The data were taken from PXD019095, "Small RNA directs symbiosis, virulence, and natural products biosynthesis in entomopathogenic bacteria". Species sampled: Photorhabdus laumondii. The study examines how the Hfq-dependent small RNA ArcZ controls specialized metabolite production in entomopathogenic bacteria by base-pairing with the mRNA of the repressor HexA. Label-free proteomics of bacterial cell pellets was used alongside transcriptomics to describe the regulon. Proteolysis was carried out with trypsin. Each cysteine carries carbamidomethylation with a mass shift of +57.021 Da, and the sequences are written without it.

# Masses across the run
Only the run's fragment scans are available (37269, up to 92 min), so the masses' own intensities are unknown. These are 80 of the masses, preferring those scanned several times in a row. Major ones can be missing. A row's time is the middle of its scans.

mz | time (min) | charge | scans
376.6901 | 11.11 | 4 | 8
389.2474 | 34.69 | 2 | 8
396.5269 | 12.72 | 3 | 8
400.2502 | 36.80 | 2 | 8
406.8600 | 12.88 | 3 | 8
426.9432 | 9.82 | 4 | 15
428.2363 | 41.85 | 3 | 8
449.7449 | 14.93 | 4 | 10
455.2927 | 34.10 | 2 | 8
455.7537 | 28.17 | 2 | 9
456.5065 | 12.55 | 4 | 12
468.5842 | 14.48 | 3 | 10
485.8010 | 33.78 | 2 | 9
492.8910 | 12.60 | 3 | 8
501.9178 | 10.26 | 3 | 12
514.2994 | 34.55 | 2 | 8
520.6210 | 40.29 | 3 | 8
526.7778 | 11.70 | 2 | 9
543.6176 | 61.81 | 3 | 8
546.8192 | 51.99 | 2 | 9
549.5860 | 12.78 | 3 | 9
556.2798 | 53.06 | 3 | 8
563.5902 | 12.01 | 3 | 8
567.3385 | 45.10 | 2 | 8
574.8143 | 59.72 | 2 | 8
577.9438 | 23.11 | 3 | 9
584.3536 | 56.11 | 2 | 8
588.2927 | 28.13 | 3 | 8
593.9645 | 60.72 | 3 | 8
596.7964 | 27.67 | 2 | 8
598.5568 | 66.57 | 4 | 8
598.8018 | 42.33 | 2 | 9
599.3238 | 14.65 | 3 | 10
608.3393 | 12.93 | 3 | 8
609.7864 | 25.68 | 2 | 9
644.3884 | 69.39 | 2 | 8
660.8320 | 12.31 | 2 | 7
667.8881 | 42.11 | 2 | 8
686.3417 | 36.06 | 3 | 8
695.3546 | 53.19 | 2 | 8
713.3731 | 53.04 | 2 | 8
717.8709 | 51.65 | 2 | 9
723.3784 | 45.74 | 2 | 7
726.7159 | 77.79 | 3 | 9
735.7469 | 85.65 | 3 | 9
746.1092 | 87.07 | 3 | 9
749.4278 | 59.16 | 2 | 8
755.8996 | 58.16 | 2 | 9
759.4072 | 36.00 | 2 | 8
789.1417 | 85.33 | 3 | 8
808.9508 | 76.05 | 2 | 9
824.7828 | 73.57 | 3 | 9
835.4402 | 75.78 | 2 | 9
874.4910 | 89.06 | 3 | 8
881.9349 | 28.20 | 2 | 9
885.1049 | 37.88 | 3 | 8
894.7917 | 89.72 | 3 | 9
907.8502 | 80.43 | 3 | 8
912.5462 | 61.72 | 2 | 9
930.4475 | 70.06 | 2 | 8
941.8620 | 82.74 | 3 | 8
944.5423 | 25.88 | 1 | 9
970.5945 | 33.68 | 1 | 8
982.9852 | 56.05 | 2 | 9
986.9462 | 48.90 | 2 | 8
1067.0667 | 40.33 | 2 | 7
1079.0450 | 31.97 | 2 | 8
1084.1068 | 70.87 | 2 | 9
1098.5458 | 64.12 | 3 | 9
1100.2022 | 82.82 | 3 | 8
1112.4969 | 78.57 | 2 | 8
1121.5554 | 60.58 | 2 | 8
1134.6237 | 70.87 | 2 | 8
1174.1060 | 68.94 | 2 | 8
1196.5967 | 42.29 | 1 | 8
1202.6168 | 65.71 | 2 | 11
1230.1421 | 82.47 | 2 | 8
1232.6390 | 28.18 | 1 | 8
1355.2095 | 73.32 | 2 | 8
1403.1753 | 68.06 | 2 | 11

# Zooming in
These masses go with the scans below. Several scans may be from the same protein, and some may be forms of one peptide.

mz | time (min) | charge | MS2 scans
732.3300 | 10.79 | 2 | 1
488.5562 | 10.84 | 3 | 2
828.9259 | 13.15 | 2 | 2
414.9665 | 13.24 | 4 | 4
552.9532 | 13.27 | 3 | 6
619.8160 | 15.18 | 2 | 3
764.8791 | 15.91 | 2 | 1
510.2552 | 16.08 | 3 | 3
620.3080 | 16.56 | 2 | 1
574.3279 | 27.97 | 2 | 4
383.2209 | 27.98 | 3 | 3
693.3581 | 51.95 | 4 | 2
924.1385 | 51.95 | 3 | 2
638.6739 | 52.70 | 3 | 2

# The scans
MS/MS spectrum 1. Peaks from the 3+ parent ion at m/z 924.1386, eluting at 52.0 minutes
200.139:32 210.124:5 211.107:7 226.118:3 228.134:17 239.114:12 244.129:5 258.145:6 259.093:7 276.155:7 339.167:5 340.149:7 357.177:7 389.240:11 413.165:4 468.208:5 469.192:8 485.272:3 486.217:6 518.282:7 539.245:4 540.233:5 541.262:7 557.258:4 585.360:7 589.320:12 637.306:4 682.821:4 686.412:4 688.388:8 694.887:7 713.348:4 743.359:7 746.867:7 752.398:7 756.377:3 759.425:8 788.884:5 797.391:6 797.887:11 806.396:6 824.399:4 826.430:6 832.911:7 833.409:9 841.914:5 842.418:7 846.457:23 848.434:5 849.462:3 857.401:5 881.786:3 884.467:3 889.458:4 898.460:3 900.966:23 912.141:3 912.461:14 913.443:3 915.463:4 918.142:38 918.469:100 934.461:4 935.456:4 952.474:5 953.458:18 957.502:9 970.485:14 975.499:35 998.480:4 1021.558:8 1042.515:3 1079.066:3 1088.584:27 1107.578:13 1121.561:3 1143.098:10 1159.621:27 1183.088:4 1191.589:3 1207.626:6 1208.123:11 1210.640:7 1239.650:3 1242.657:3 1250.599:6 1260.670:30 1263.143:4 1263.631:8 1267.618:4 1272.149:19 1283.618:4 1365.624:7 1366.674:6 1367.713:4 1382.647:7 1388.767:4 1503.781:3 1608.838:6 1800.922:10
Peak identities:
y(2)	276.155
y(3)	389.240
y(4)	518.282
y(5)	589.320
y(6)	688.388
y(7)	759.425
y(8)	846.457
y(9)	975.499
y(10)	1088.584
y(11)	1159.621
y(12)	1260.670
y(13)	1388.767
y(13)++	694.887
y(14)	1503.781
y(14)++	752.398
y(17)	1800.922
y(17)++	900.966
y(18)++	957.502
y(19)++	1021.558
y(20)++	1079.066
y(21)++	1107.578
y(22)++	1143.098
y(23)++	1207.626
y(24)++	1272.149
y(24)+++	848.434
b(2)	228.134
b(3)	357.177
b(4)	486.217
b(5)	557.258
b(8)	857.401
b(9)	970.485
b(12)	1267.618
b(13)	1382.647
b(15)++	806.396
b(16)++	841.914
b(17)++	898.460
b(23)++	1191.589
y(2)-H2O	258.145
y(12)-H2O	1242.657
y(24)-H2O++	1263.143
y(24)-NH3++	1263.631
b(2)-H2O	210.124
b(2)-NH3	211.107
b(3)-H2O	339.167
b(3)-NH3	340.149
b(4)-H2O	468.208
b(4)-NH3	469.192
b(5)-H2O	539.245
b(5)-NH3	540.233
b(9)-H2O	952.474
b(9)-NH3	953.458
b(12)-NH3	1250.599
b(13)-NH3	1365.624
b(13)-H2O++	682.821
b(14)-H2O++	746.867
b(15)-H2O++	797.391
b(15)-NH3++	797.887
b(16)-H2O++	832.911
b(16)-NH3++	833.409
b(17)-H2O++	889.458
a(2)	200.139
p-H2O+++	918.142
p-NH3+++	918.469
internal DK	244.129
internal EE	259.093
internal PAED	413.165
internal PAEDK	541.262
b(16)++ iso1	842.418
y(23)++ iso1	1208.123
What it could be:
#1 QVEEAGDKLPAEDKTAIESAVAELEK (confidence 0.99)

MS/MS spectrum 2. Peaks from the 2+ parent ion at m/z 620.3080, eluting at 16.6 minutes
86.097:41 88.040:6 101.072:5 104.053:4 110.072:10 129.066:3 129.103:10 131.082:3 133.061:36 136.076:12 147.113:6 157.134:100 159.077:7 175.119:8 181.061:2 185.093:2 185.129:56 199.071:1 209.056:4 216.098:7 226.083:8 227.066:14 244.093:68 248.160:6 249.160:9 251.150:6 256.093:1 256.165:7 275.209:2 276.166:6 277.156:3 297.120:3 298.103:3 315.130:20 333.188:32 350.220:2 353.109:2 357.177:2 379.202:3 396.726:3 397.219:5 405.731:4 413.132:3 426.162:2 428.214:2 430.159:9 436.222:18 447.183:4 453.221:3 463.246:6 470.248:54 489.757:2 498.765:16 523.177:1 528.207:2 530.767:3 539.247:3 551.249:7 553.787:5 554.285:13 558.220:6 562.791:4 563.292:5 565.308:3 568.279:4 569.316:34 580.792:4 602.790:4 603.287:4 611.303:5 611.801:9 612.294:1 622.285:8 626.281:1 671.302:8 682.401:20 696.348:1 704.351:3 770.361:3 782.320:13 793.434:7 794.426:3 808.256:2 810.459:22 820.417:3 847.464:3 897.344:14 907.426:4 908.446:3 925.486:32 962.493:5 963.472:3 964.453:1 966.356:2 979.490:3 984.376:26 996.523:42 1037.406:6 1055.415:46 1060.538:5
Peak identities:
y(1)	175.119
y(2)	276.166
y(3)	333.188
y(4)	470.248
y(5)	569.316
y(6)	682.401
y(7)	810.459
y(7)++	405.731
y(8)	925.486
y(8)++	463.246
y(9)	996.523
y(9)++	498.765
y(10)++	562.791
b(2)	244.093
b(3)	315.130
b(4)	430.159
b(5)	558.220
b(6)	671.302
b(7)	770.361
b(8)	907.426
b(9)	964.453
y(4)-NH3	453.221
y(7)-NH3	793.434
y(7)-H2O++	396.726
y(7)-NH3++	397.219
y(9)-NH3	979.490
y(9)-H2O++	489.757
y(10)-H2O++	553.787
y(10)-NH3++	554.285
b(2)-H2O	226.083
b(2)-NH3	227.066
b(3)-H2O	297.120
b(3)-NH3	298.103
b(4)-NH3	413.132
a(1)	88.040
a(2)	216.098
p-H2O++	611.303
p-NH3++	611.801
internal GT-CO	131.082
internal GT	159.077
internal LVH	350.220
internal DQL	357.177
internal ADQL	428.214
imm(L/I)	86.097
imm(Q)	101.072
imm(H)	110.072
p-NH3++ iso1	612.294
y(7)-NH3 iso1	794.426
What it could be:
#1 N(deam)QADQLVHGTR (confidence 0.75)
#2 NQ(deam)ADQLVHGTR (confidence 0.25)

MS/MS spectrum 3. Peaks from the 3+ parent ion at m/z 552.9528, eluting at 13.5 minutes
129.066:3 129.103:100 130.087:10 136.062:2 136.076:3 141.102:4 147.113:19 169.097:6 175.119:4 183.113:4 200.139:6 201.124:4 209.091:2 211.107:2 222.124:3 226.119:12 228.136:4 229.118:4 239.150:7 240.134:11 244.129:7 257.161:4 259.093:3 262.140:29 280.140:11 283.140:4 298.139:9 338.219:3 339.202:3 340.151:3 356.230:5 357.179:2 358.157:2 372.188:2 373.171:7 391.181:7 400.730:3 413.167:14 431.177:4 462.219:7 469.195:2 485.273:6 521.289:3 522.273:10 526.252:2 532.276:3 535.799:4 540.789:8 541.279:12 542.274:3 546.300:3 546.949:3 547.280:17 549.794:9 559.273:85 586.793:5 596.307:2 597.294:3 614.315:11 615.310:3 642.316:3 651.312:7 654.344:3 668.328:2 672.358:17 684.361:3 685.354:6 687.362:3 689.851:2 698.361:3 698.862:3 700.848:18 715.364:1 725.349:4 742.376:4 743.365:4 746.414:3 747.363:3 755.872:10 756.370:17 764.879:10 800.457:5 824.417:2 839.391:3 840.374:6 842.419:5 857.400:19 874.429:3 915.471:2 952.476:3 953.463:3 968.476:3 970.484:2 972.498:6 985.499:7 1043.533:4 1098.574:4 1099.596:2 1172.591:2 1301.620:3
Peak identities:
y(1)	147.113
y(2)	262.140
y(3)	391.181
y(4)	462.219
y(5)	559.273
y(5)++	280.140
y(6)	672.358
y(7)	800.457
y(7)++	400.730
y(8)	915.471
y(9)	972.498
y(10)	1043.533
y(10)++	522.273
y(11)	1172.591
y(11)++	586.793
y(12)	1301.620
y(12)++	651.312
y(13)++	700.848
y(14)++	764.879
b(2)	257.161
b(3)	356.230
b(4)	485.273
b(5)	614.315
b(6)	685.354
b(7)	742.376
b(8)	857.400
b(9)	985.499
b(10)	1098.574
b(10)++	549.794
b(13)++	698.361
b(14)++	755.872
y(1)-H2O	129.103
y(1)-NH3	130.087
y(2)-H2O	244.129
y(3)-H2O	373.171
y(6)-H2O	654.344
y(12)-H2O++	642.316
y(14)-NH3++	756.370
b(2)-H2O	239.150
b(2)-NH3	240.134
b(3)-H2O	338.219
b(3)-NH3	339.202
b(5)-H2O	596.307
b(5)-NH3	597.294
b(6)-NH3	668.328
b(7)-NH3	725.349
b(8)-H2O	839.391
b(8)-NH3	840.374
b(9)-NH3	968.476
b(10)-H2O++	540.789
b(13)-NH3++	689.851
b(14)-NH3++	747.363
p-H2O+++	546.949
p-NH3+++	547.280
internal AG	129.066
internal PA-CO	141.102
internal PA	169.097
internal QV-CO	200.139
internal VE-CO	201.124
internal VE-H2O	211.107
internal QV	228.136
internal VE	229.118
internal EE	259.093
internal PAE	298.139
internal VEE-H2O	340.151
internal QVE	357.179
internal VEE	358.157
internal AGDK	372.188
internal PAED	413.167
b(5) iso1	615.310
b(13)++ iso1	698.862
b(10) iso1	1099.596
What it could be:
#1 KQVEEAGDKLPAEDK (confidence 0.99)

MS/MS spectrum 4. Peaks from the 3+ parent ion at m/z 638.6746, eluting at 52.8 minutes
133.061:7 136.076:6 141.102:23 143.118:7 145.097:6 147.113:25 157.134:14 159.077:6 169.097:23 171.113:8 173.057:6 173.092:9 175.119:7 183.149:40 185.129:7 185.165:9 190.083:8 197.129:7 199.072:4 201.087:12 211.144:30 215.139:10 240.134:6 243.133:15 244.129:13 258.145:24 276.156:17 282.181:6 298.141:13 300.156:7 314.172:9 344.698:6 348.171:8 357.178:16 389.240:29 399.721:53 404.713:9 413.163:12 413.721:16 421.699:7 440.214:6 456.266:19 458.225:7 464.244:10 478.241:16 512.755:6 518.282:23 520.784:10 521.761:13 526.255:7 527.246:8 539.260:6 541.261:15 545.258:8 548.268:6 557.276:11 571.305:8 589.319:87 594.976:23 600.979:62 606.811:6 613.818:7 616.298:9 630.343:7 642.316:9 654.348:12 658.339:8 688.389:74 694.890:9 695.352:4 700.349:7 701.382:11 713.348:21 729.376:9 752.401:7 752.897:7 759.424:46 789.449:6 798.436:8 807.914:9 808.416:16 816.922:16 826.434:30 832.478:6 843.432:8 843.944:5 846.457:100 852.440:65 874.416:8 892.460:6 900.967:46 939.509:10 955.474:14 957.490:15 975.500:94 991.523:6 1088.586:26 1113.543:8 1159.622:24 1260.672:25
Compared with scan 1, this peptide measures about 856.39 Da lighter. Shared peaks include that scan's y(8), y(9), y(10), y(11), y(12), y(13)++, y(14)++ and y(17)++. Shifted by that mass, divided by the ion's charge: that scan's b(13) to 526.255 (b(5) here), b(16)++ to 413.721 (b(8)++ here).
Peak identities:
y(1)	147.113
y(2)	276.156
y(3)	389.240
y(4)	518.282
y(5)	589.319
y(6)	688.389
y(6)++	344.698
y(7)	759.424
y(8)	846.457
y(9)	975.500
y(10)	1088.586
y(11)	1159.622
y(12)	1260.672
y(13)++	694.890
y(14)++	752.401
y(15)++	816.922
y(16)++	852.440
y(17)++	900.967
y(17)+++	600.979
b(2)	211.144
b(3)	282.181
b(5)	526.255
b(6)	654.348
b(8)	826.434
b(8)++	413.721
b(9)	939.509
b(12)++	613.818
y(2)-H2O	258.145
y(5)-H2O	571.305
y(9)-H2O	957.490
y(15)-H2O++	807.914
y(16)-H2O++	843.432
y(17)-NH3++	892.460
b(8)-H2O	808.416
b(8)-H2O++	404.713
a(2)	183.149
a(8)	798.436
internal PA-CO	141.102
internal AV-CO	143.118
internal TA-CO	145.097
internal AI-CO	157.134
internal SA	159.077
internal PA	169.097
internal AV	171.113
internal TA	173.092
internal AI	185.129
internal AE	201.087
internal IE-CO	215.139
internal IE	243.133
internal DK	244.129
internal PAE	298.141
internal VAE	300.156
internal AIE	314.172
internal PAED	413.163
internal PAEDK	541.261
internal PAEDKT	642.316
y(14)++ iso1	752.897
y(16)-H2O++ iso1	843.944
What it could be:
#1 LPAEDKTAIESAVAELEK (confidence 0.99)

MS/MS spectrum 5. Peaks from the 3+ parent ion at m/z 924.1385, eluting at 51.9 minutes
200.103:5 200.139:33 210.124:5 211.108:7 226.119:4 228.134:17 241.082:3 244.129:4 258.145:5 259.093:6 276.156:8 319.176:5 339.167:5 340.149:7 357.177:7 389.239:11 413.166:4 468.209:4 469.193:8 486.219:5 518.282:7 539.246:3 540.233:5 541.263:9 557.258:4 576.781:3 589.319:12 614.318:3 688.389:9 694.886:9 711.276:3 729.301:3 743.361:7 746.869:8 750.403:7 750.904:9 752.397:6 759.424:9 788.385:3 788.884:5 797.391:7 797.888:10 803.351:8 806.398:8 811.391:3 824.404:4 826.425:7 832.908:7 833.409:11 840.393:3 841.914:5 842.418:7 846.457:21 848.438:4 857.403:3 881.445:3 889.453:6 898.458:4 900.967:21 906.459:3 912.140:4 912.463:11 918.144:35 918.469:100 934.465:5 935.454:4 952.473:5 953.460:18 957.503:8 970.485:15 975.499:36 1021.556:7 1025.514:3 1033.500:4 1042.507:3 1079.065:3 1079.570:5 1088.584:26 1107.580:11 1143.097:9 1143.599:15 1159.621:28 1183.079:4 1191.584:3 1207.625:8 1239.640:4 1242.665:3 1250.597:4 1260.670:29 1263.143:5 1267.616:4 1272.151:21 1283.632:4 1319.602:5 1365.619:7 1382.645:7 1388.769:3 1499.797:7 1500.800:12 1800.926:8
The same precursor as scan 1 and at about the same time. Shared peaks include that scan's y(18)++, y(19)++, y(20)++, y(21)++, y(22)++, y(23)++, y(24)++ and y(24)+++.
Peak identities:
y(2)	276.156
y(3)	389.239
y(4)	518.282
y(5)	589.319
y(6)	688.389
y(7)	759.424
y(8)	846.457
y(9)	975.499
y(10)	1088.584
y(11)	1159.621
y(12)	1260.670
y(13)	1388.769
y(13)++	694.886
y(14)++	752.397
y(17)	1800.926
y(17)++	900.967
y(18)++	957.503
y(19)++	1021.556
y(20)++	1079.065
y(21)++	1107.580
y(22)++	1143.097
y(23)++	1207.625
y(24)++	1272.151
y(24)+++	848.438
y(25)+++	881.445
b(2)	228.134
b(3)	357.177
b(4)	486.219
b(5)	557.258
b(7)	729.301
b(8)	857.403
b(9)	970.485
b(12)	1267.616
b(13)	1382.645
b(15)++	806.398
b(16)++	841.914
b(17)++	898.458
b(23)++	1191.584
y(2)-H2O	258.145
y(12)-H2O	1242.665
y(24)-H2O++	1263.143
b(2)-H2O	210.124
b(2)-NH3	211.108
b(3)-H2O	339.167
b(3)-NH3	340.149
b(4)-H2O	468.209
b(4)-NH3	469.193
b(5)-H2O	539.246
b(5)-NH3	540.233
b(9)-H2O	952.473
b(9)-NH3	953.460
b(12)-NH3	1250.597
b(13)-NH3	1365.619
b(14)-H2O++	746.869
b(15)-H2O++	797.391
b(15)-NH3++	797.888
b(16)-H2O++	832.908
b(16)-NH3++	833.409
b(17)-H2O++	889.453
b(20)-NH3++	1033.500
b(23)-NH3++	1183.079
a(2)	200.139
p-H2O+++	918.144
p-NH3+++	918.469
internal EE-H2O	241.082
internal DK	244.129
internal EE	259.093
internal PAED	413.166
internal PAEDK	541.263
b(16)++ iso1	842.418
y(20)++ iso1	1079.570
y(22)++ iso1	1143.599
What it could be:
#1 QVEEAGDKLPAEDKTAIESAVAELEK (confidence 0.99)

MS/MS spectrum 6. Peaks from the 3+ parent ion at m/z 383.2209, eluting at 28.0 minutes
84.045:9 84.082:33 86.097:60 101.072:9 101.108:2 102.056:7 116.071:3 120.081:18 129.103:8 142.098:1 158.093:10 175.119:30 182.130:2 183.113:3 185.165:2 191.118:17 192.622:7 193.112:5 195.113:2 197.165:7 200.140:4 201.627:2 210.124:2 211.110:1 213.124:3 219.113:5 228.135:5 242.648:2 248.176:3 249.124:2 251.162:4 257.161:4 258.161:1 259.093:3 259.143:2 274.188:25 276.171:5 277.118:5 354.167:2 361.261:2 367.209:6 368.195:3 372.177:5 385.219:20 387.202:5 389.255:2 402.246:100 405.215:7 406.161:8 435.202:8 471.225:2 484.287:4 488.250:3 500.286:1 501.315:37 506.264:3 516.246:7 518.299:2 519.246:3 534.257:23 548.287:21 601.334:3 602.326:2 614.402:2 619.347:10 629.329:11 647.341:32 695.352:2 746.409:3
Peak identities:
y(1)	175.119
y(2)	274.188
y(3)	402.246
y(3)++	201.627
y(4)	501.315
y(4)++	251.162
y(5)	614.402
b(2)	276.171
b(3)	405.215
b(4)	534.257
b(5)	647.341
b(6)	746.409
y(1)-NH3	158.093
y(2)-NH3	257.161
y(3)-NH3	385.219
y(3)-NH3++	193.112
y(4)-NH3	484.287
y(4)-NH3++	242.648
b(2)-H2O	258.161
b(2)-NH3	259.143
b(3)-H2O	387.202
b(4)-H2O	516.246
b(5)-H2O	629.329
a(1)	101.108
a(2)	248.176
a(4)	506.264
a(5)	619.347
internal VQ-CO	200.140
internal VQ	228.135
internal FE-CO	249.124
internal EE	259.093
internal FE	277.118
internal EEL-H2O	354.167
internal EEL	372.177
internal FEE	406.161
internal FEEL	519.246
imm(E-H2O)	84.045
imm(K-NH3)	84.082
imm(L/I)	86.097
imm(Q)	101.072
imm(E)	102.056
imm(F)	120.081
What it could be:
#1 KFEELVQVR (confidence 0.99)

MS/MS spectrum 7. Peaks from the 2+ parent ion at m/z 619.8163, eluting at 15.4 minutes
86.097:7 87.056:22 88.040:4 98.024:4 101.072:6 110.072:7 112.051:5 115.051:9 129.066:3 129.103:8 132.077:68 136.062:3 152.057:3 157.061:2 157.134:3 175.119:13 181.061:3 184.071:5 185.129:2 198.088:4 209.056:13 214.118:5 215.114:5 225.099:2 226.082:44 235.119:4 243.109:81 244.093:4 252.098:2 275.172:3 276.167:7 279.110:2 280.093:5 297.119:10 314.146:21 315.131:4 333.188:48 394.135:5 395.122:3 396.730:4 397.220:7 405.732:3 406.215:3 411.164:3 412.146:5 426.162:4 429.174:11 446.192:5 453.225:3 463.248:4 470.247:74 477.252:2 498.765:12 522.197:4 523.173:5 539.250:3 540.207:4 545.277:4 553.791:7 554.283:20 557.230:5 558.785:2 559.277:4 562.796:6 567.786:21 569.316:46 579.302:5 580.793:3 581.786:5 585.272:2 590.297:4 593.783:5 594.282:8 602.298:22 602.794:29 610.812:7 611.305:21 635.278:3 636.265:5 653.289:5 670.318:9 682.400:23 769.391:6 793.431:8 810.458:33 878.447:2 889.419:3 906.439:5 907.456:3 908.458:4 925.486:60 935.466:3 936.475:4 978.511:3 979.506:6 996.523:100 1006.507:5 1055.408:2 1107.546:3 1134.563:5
Peak identities:
y(1)	175.119
y(2)	276.167
y(3)	333.188
y(4)	470.247
y(5)	569.316
y(6)	682.400
y(7)	810.458
y(7)++	405.732
y(8)	925.486
y(8)++	463.248
y(9)	996.523
y(9)++	498.765
y(10)++	562.796
b(2)	243.109
b(3)	314.146
b(4)	429.174
b(5)	557.230
b(6)	670.318
b(7)	769.391
b(8)	906.439
y(4)-NH3	453.225
y(7)-NH3	793.431
y(7)-H2O++	396.730
y(7)-NH3++	397.220
y(8)-NH3	908.458
y(9)-H2O	978.511
y(10)-NH3	1107.546
y(10)-H2O++	553.791
y(10)-NH3++	554.283
b(2)-H2O	225.099
b(2)-NH3	226.082
b(3)-NH3	297.119
b(4)-H2O	411.164
b(4)-NH3	412.146
b(5)-NH3	540.207
b(6)-NH3	653.289
b(8)-NH3	889.419
a(1)	87.056
a(2)	215.114
a(8)	878.447
p-H2O++	610.812
p-NH3++	611.305
internal DQ	244.093
internal QAD	315.131
imm(L/I)	86.097
imm(D)	88.040
imm(Q)	101.072
imm(H)	110.072
b(8) iso1	907.456
What it could be:
#1 NQADQLVHGTR (confidence 0.99)

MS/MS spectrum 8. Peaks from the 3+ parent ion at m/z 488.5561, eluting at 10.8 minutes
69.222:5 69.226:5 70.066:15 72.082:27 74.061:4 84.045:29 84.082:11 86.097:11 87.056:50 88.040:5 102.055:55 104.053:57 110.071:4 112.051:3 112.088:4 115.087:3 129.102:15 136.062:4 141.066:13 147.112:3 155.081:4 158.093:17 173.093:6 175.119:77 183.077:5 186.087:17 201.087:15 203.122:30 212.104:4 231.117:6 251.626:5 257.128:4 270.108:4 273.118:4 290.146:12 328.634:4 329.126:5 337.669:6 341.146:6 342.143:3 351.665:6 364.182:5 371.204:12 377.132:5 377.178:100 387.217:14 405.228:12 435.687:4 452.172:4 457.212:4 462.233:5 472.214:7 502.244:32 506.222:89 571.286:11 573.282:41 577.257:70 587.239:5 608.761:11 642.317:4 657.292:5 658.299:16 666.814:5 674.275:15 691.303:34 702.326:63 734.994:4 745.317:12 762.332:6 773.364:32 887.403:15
Peak identities:
y(1)	175.119
y(2)	290.146
y(3)	377.178
y(4)	506.222
y(5)	577.257
y(6)	691.303
y(7)	762.332
y(12)++	666.814
b(2)	231.117
b(3)	387.217
b(4)	502.244
b(4)++	251.626
b(5)	573.282
b(6)	702.326
b(6)++	351.665
b(7)	773.364
b(8)	887.403
y(1)-NH3	158.093
y(2)-NH3	273.118
y(6)-NH3	674.275
y(7)-NH3	745.317
y(11)-NH3++	608.761
y(12)-NH3++	658.299
a(2)	203.122
internal AE-CO	173.093
internal AE-H2O	183.077
internal AN	186.087
internal AE	201.087
internal ANA	257.128
internal VRD	371.204
internal RDAE	472.214
imm(V)	72.082
imm(E-H2O)	84.045
imm(N)	87.056
imm(D)	88.040
imm(E)	102.055
imm(M)	104.053
imm(R-NH3)	112.088
What it could be:
#1 MVRDAEANAESDR (confidence 0.99)

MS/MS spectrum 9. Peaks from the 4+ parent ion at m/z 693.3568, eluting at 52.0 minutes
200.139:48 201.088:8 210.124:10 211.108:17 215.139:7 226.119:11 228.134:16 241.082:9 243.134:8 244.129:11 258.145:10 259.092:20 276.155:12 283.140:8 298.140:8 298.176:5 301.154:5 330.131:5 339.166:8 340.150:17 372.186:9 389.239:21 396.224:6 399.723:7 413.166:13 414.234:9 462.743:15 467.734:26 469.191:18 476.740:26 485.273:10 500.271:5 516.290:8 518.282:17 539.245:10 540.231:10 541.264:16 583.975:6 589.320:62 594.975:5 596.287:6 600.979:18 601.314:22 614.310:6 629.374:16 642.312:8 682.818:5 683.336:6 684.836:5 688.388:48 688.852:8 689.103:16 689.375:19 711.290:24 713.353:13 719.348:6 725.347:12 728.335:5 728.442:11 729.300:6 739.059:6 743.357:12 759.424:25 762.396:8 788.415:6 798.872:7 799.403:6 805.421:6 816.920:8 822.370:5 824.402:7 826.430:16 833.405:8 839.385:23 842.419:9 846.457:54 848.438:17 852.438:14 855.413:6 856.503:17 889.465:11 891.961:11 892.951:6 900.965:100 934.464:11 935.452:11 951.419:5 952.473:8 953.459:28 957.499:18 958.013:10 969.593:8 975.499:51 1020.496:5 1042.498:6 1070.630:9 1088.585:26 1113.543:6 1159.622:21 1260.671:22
Same neutral mass as scan 1, in a different charge state and at about the same time. Recurring here: scan 1's y(7), y(8), y(9), y(10), y(11), y(12), y(17)++ and y(18)++.
Peak identities:
y(2)	276.155
y(3)	389.239
y(4)	518.282
y(5)	589.320
y(6)	688.388
y(7)	759.424
y(8)	846.457
y(9)	975.499
y(10)	1088.585
y(11)	1159.622
y(12)	1260.671
y(15)++	816.920
y(16)++	852.438
y(17)++	900.965
y(17)+++	600.979
y(18)++	957.499
y(22)+++	762.396
y(23)+++	805.421
b(2)	228.134
b(7)	729.300
y(2)-H2O	258.145
y(4)-H2O	500.271
y(17)-H2O++	891.961
b(2)-H2O	210.124
b(2)-NH3	211.108
b(3)-H2O	339.166
b(3)-NH3	340.150
b(4)-NH3	469.191
b(5)-H2O	539.245
b(5)-NH3	540.231
b(7)-H2O	711.290
b(8)-H2O	839.385
b(9)-H2O	952.473
b(9)-NH3	953.459
b(9)-H2O++	476.740
b(13)-H2O++	682.818
b(16)-NH3++	833.405
a(2)	200.139
p-H2O++++	688.852
p-NH3++++	689.103
internal EA	201.088
internal IE-CO	215.139
internal EE-H2O	241.082
internal IE	243.134
internal DK	244.129
internal EE	259.092
internal PAE	298.140
internal GDK	301.154
internal EEA	330.131
internal AGDK	372.186
internal PAED	413.166
internal GDKL	414.234
internal PAEDK	541.264
internal PAEDKT	642.312
y(17)+++ iso1	601.314
y(18)++ iso1	958.013
What it could be:
#1 QVEEAGDKLPAEDKTAIESAVAELEK (confidence 0.99)

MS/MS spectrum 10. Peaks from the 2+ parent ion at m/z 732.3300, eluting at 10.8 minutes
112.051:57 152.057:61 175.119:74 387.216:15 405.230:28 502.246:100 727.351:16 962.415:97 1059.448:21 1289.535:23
The same neutral mass as scan 8, at another charge and at about the same time. Shared peaks include scan 8's b(3), b(4) and y(1).
Peak identities:
y(1)	175.119
y(9)	962.415
b(3)	387.216
b(4)	502.246
b(12)	1289.535
y(10)-H2O	1059.448
What it could be:
#1 MVRDAEANAESDR (confidence 0.90)

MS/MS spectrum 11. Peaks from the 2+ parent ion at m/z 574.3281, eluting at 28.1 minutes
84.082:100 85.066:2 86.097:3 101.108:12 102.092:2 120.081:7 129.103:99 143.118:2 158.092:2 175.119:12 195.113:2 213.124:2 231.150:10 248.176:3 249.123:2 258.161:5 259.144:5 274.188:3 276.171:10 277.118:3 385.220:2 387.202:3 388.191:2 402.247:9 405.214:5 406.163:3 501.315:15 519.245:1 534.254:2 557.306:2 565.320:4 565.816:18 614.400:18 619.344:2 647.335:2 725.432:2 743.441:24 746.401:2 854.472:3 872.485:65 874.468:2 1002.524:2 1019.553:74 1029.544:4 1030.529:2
Same neutral mass as scan 6, at another charge and at about the same time. The peaks in common include scan 6's b(3), b(4), b(5), y(1), y(2), y(3), y(4) and y(5).
Peak identities:
y(1)	175.119
y(2)	274.188
y(3)	402.247
y(4)	501.315
y(5)	614.400
y(6)	743.441
y(7)	872.485
y(8)	1019.553
b(2)	276.171
b(3)	405.214
b(4)	534.254
b(5)	647.335
b(7)	874.468
y(1)-NH3	158.092
y(3)-NH3	385.220
y(6)-H2O	725.432
y(7)-H2O	854.472
y(8)-NH3	1002.524
b(2)-H2O	258.161
b(2)-NH3	259.144
b(3)-H2O	387.202
b(3)-NH3	388.191
a(1)	101.108
a(2)	248.176
a(5)	619.344
p-H2O++	565.320
p-NH3++	565.816
internal FE-CO	249.123
internal FE	277.118
internal FEE	406.163
internal FEEL	519.245
imm(K-NH3)	84.082
imm(L/I)	86.097
imm(F)	120.081
What it could be:
#1 KFEELVQVR (confidence 0.99)

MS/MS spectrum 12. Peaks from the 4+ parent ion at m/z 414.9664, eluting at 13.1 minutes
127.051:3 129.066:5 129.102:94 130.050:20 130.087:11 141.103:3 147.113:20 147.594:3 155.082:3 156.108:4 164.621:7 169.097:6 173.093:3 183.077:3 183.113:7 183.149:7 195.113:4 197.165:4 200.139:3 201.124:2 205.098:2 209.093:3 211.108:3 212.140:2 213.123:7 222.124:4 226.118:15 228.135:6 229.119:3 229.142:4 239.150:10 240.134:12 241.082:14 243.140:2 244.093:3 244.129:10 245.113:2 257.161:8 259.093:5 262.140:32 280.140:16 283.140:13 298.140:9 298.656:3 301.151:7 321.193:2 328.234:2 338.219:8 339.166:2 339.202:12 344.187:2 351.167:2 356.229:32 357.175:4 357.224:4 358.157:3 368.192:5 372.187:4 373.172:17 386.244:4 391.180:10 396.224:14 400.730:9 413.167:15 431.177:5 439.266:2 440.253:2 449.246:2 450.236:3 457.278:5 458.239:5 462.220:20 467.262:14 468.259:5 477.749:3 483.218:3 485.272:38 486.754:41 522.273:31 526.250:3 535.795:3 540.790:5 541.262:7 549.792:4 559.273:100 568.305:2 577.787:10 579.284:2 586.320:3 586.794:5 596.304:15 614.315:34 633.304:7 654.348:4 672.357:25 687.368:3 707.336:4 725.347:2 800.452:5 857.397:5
The same neutral mass as scan 3, in a different charge state and at about the same time. Shared peaks include that scan's y(4), y(5), y(5)++, y(6), y(7), y(7)++, y(10)++ and y(11)++.
Peak identities:
y(1)	147.113
y(2)	262.140
y(3)	391.180
y(4)	462.220
y(5)	559.273
y(5)++	280.140
y(6)	672.357
y(7)	800.452
y(7)++	400.730
y(8)++	458.239
y(9)++	486.754
y(10)++	522.273
y(11)++	586.794
b(2)	257.161
b(3)	356.229
b(4)	485.272
b(4)++	243.140
b(5)	614.315
b(8)	857.397
b(10)++	549.792
y(1)-H2O	129.102
y(1)-NH3	130.087
y(2)-H2O	244.129
y(2)-NH3	245.113
y(3)-H2O	373.172
y(5)-H2O	541.262
y(6)-H2O	654.348
y(9)-H2O++	477.749
y(11)-H2O++	577.787
b(2)-H2O	239.150
b(2)-NH3	240.134
b(3)-H2O	338.219
b(3)-NH3	339.202
b(4)-H2O	467.262
b(5)-H2O	596.304
b(5)-H2O++	298.656
b(7)-NH3	725.347
b(10)-H2O++	540.790
a(3)	328.234
a(4)	457.278
a(5)	586.320
internal AG	129.066
internal PA-CO	141.103
internal PA	169.097
internal QV-CO	200.139
internal VE-CO	201.124
internal VE-H2O	211.108
internal QV	228.135
internal VE	229.119
internal EE-H2O	241.082
internal AGD	244.093
internal EE	259.093
internal PAE	298.140
internal GDK	301.151
internal QVE-H2O	339.166
internal QVE	357.175
internal VEE	358.157
internal AGDK	372.187
internal PAED	413.167
b(4)-H2O iso1	468.259
What it could be:
#1 KQVEEAGDKLPAEDK (confidence 0.99)

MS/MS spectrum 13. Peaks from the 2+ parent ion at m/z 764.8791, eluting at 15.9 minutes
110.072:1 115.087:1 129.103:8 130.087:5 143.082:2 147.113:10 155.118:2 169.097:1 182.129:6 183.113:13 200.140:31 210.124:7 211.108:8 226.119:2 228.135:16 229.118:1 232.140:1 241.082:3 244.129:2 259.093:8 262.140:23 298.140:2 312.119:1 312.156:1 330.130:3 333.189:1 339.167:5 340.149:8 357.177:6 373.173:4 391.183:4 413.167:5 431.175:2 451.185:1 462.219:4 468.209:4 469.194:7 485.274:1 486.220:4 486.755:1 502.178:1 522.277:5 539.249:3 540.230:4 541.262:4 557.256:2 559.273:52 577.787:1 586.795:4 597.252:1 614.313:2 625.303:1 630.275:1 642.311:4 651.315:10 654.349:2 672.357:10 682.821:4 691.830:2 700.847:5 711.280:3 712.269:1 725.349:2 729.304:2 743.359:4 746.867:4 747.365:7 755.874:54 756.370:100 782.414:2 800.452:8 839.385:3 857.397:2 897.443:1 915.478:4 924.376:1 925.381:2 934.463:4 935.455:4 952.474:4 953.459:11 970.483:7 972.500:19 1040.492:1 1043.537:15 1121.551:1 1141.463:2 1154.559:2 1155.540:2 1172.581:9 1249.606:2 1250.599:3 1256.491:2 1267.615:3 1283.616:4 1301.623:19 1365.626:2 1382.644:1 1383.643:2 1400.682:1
Compared with scan 12, the neutral mass is about 128.09 Da lighter. Recurring here: scan 12's y(3), y(4), y(5), y(6), y(7), y(9)++, y(10)++ and y(11)++. Moved by the same mass: that scan's b(3) to 228.135 (b(2) here), b(4) to 357.177 (b(3) here), b(5) to 486.220 (b(4) here), b(8) to 729.304 (b(7) here).
Peak identities:
y(1)	147.113
y(2)	262.140
y(3)	391.183
y(4)	462.219
y(5)	559.273
y(6)	672.357
y(7)	800.452
y(8)	915.478
y(9)	972.500
y(9)++	486.755
y(10)	1043.537
y(10)++	522.277
y(11)	1172.581
y(11)++	586.795
y(12)	1301.623
y(12)++	651.315
y(13)	1400.682
y(13)++	700.847
b(2)	228.135
b(3)	357.177
b(4)	486.220
b(5)	557.256
b(7)	729.304
b(8)	857.397
b(9)	970.483
b(12)	1267.615
b(13)	1382.644
b(13)++	691.830
y(1)-H2O	129.103
y(1)-NH3	130.087
y(2)-H2O	244.129
y(3)-H2O	373.173
y(5)-H2O	541.262
y(6)-H2O	654.349
y(11)-H2O++	577.787
y(12)-H2O	1283.616
y(12)-H2O++	642.311
b(2)-H2O	210.124
b(2)-NH3	211.108
b(3)-H2O	339.167
b(3)-NH3	340.149
b(4)-H2O	468.209
b(4)-NH3	469.194
b(5)-H2O	539.249
b(5)-NH3	540.230
b(6)-NH3	597.252
b(8)-H2O	839.385
b(9)-H2O	952.474
b(9)-NH3	953.459
b(11)-NH3	1121.551
b(12)-H2O	1249.606
b(12)-NH3	1250.599
b(12)-H2O++	625.303
b(13)-NH3	1365.626
b(13)-H2O++	682.821
a(2)	200.140
p-H2O++	755.874
p-NH3++	756.370
internal PA	169.097
internal VE	229.118
internal EE-H2O	241.082
internal EE	259.093
internal PAE	298.140
internal EEA-H2O	312.119
internal EEA	330.130
internal PAED	413.167
b(13) iso1	1383.643
What it could be:
#1 QVEEAGDKLPAEDK (confidence 0.99)

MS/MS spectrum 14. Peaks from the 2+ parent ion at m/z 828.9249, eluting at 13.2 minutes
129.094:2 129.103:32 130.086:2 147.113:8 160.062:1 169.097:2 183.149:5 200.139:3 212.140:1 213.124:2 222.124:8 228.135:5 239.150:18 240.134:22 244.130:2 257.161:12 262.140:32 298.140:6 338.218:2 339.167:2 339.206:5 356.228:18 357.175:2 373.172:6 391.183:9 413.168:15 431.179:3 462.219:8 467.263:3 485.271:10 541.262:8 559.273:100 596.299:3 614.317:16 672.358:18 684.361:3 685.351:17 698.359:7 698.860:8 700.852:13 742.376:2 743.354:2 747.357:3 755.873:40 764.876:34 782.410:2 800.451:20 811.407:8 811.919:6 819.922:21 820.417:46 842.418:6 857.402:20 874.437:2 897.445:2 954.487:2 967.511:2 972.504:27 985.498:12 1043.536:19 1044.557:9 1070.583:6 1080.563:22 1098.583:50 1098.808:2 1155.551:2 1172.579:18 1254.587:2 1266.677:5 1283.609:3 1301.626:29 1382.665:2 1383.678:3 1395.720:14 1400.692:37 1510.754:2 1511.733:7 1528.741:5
Same neutral mass as scan 12, at another charge and at about the same time. The peaks in common include scan 12's b(8), y(1), y(2), y(3), y(4), y(5), y(6) and y(7).
Peak identities:
y(1)	147.113
y(2)	262.140
y(3)	391.183
y(4)	462.219
y(5)	559.273
y(6)	672.358
y(7)	800.451
y(9)	972.504
y(10)	1043.536
y(11)	1172.579
y(12)	1301.626
y(13)	1400.692
y(13)++	700.852
y(14)	1528.741
y(14)++	764.876
b(2)	257.161
b(3)	356.228
b(4)	485.271
b(5)	614.317
b(6)	685.351
b(7)	742.376
b(8)	857.402
b(9)	985.498
b(10)	1098.583
b(12)	1266.677
b(13)	1395.720
b(13)++	698.359
b(14)	1510.754
b(14)++	755.873
y(1)-H2O	129.103
y(1)-NH3	130.086
y(2)-H2O	244.130
y(3)-H2O	373.172
y(5)-H2O	541.262
y(9)-H2O	954.487
y(11)-NH3	1155.551
y(12)-H2O	1283.609
y(13)-H2O	1382.665
y(13)-NH3	1383.678
y(14)-NH3	1511.733
b(2)-H2O	239.150
b(2)-NH3	240.134
b(3)-H2O	338.218
b(3)-NH3	339.206
b(4)-H2O	467.263
b(5)-H2O	596.299
b(10)-H2O	1080.563
b(14)-NH3++	747.357
a(10)	1070.583
p-H2O++	819.922
p-NH3++	820.417
internal PA	169.097
internal QV-CO	200.139
internal QV	228.135
internal PAE	298.140
internal QVE-H2O	339.167
internal QVE	357.175
internal PAED	413.168
b(13)++ iso1	698.860
y(10) iso1	1044.557
What it could be:
#1 KQVEEAGDKLPAEDK (confidence 0.99)

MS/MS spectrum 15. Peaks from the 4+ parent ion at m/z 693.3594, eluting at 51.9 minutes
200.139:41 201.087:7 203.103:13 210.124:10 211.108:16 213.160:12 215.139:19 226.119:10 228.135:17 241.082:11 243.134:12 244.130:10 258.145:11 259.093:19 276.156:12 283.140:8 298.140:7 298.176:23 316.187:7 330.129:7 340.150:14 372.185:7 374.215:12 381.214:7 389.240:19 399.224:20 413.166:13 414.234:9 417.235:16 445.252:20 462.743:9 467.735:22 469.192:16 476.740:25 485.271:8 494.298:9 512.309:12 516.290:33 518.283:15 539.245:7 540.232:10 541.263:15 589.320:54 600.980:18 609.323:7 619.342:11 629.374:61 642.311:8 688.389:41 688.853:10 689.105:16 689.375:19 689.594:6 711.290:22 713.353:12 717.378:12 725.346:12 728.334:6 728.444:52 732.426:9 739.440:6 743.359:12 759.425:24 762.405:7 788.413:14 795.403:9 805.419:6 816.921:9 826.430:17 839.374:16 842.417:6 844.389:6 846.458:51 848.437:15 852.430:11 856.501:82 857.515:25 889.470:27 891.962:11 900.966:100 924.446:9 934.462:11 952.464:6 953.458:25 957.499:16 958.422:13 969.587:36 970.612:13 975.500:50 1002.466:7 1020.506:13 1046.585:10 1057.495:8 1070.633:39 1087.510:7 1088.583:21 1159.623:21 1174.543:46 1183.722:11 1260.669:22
The same precursor as scan 9 and at about the same time. Shared peaks include that scan's y(11), y(12), y(15)++, y(17)++, y(17)+++, y(18)++, y(22)+++ and y(23)+++.
Peak identities:
y(2)	276.156
y(3)	389.240
y(4)	518.283
y(5)	589.320
y(6)	688.389
y(7)	759.425
y(8)	846.458
y(9)	975.500
y(10)	1088.583
y(11)	1159.623
y(12)	1260.669
y(15)++	816.921
y(17)++	900.966
y(17)+++	600.980
y(18)++	957.499
y(22)+++	762.405
y(23)+++	805.419
y(24)+++	848.437
b(2)	228.135
y(2)-H2O	258.145
y(17)-H2O++	891.962
b(2)-H2O	210.124
b(2)-NH3	211.108
b(3)-NH3	340.150
b(4)-NH3	469.192
b(5)-H2O	539.245
b(5)-NH3	540.232
b(7)-H2O	711.290
b(9)-NH3	953.458
b(9)-H2O++	476.740
a(2)	200.139
p-H2O++++	688.853
p-NH3++++	689.105
internal EA	201.087
internal IE-CO	215.139
internal EE-H2O	241.082
internal IE	243.134
internal DK	244.130
internal EE	259.093
internal PAE	298.140
internal EEA	330.129
internal AGDK	372.185
internal PAED	413.166
internal GDKL	414.234
internal PAEDK	541.263
internal PAEDKT	642.311
What it could be:
#1 QVEEAGDKLPAEDKTAIESAVAELEK (confidence 0.99)
Looks chimeric with: IVSYEWGEYLK/2 at m/z 693.85, with b(2) 213.160, y(5) 609.323, y(6) 795.403, y(7) 924.446, y(8) 1087.510, y(9) 1174.543

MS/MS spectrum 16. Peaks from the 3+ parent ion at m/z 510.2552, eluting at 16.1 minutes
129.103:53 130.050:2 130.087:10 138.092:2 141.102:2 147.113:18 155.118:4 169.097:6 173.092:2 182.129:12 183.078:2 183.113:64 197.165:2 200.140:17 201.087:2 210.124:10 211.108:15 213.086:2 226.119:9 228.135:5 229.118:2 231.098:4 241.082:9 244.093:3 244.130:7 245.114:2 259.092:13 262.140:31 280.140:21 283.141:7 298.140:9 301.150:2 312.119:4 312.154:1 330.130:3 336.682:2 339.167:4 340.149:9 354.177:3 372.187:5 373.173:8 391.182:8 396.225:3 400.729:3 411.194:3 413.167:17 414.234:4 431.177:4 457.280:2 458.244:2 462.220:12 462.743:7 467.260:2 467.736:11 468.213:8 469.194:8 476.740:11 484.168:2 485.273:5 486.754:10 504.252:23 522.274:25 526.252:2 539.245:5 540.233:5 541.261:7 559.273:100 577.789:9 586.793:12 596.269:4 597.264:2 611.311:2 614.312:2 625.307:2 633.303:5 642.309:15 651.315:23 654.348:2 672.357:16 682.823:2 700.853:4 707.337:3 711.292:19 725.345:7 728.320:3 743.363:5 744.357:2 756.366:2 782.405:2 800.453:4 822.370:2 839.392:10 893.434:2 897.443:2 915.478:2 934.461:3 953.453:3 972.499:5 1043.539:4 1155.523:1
The same neutral mass as scan 13, at another charge and at about the same time. Shared peaks include that scan's y(8), y(9), y(9)++, y(10), y(10)++, y(11)++, y(12)++ and y(13)++.
Peak identities:
y(1)	147.113
y(2)	262.140
y(3)	391.182
y(4)	462.220
y(5)	559.273
y(5)++	280.140
y(6)	672.357
y(6)++	336.682
y(7)	800.453
y(7)++	400.729
y(8)	915.478
y(8)++	458.244
y(9)	972.499
y(9)++	486.754
y(10)	1043.539
y(10)++	522.274
y(11)++	586.793
y(12)++	651.315
y(13)++	700.853
b(2)	228.135
y(1)-H2O	129.103
y(1)-NH3	130.087
y(2)-H2O	244.130
y(2)-NH3	245.114
y(3)-H2O	373.173
y(5)-H2O	541.261
y(6)-H2O	654.348
y(11)-H2O++	577.789
y(12)-H2O++	642.309
b(2)-H2O	210.124
b(2)-NH3	211.108
b(3)-H2O	339.167
b(3)-NH3	340.149
b(4)-H2O	468.213
b(4)-NH3	469.194
b(5)-H2O	539.245
b(5)-NH3	540.233
b(6)-H2O	596.269
b(7)-H2O	711.292
b(8)-H2O	839.392
b(9)-NH3	953.453
b(9)-H2O++	476.740
b(12)-H2O++	625.307
b(13)-H2O++	682.823
a(2)	200.140
p-H2O+++	504.252
internal PA-CO	141.102
internal PA	169.097
internal EA-CO	173.092
internal EA-H2O	183.078
internal EA	201.087
internal VE	229.118
internal EE-CO	231.098
internal EE-H2O	241.082
internal AGD	244.093
internal EE	259.092
internal PAE	298.140
internal GDK	301.150
internal EEA-H2O	312.119
internal EEA	330.130
internal AGDK	372.187
internal PAED	413.167
internal GDKL	414.234
b(6)-H2O iso1	597.264
What it could be:
#1 QVEEAGDKLPAEDK (confidence 0.99)

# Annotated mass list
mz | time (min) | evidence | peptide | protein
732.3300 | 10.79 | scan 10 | MVRDAEANAESDR | dnaK
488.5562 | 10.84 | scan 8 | MVRDAEANAESDR | dnaK
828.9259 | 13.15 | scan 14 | KQVEEAGDKLPAEDK | dnaK
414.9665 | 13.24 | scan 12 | KQVEEAGDKLPAEDK | dnaK
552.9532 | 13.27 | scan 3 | KQVEEAGDKLPAEDK | dnaK
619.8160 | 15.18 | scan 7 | NQADQLVHGTR | dnaK
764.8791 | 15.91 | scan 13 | QVEEAGDKLPAEDK | dnaK
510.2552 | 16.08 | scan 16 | QVEEAGDKLPAEDK | dnaK
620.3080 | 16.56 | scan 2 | N(deam)QADQLVHGTR (site uncertain) | dnaK
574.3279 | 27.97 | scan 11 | KFEELVQVR | dnaK
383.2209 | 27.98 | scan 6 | KFEELVQVR | dnaK
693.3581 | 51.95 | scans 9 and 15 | QVEEAGDKLPAEDKTAIESAVAELEK | dnaK
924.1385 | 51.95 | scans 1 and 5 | QVEEAGDKLPAEDKTAIESAVAELEK | dnaK
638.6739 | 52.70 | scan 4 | LPAEDKTAIESAVAELEK | dnaK

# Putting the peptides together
- Scans 1, 2, 3, 4, 5, 6, 7, 8, 9, 10, 11, 12, 13, 14, 15 and 16: 7 peptides of Chaperone protein DnaK (dnaK, Q7N8Y4). These scans cover residues 515-574 of its 636 residues.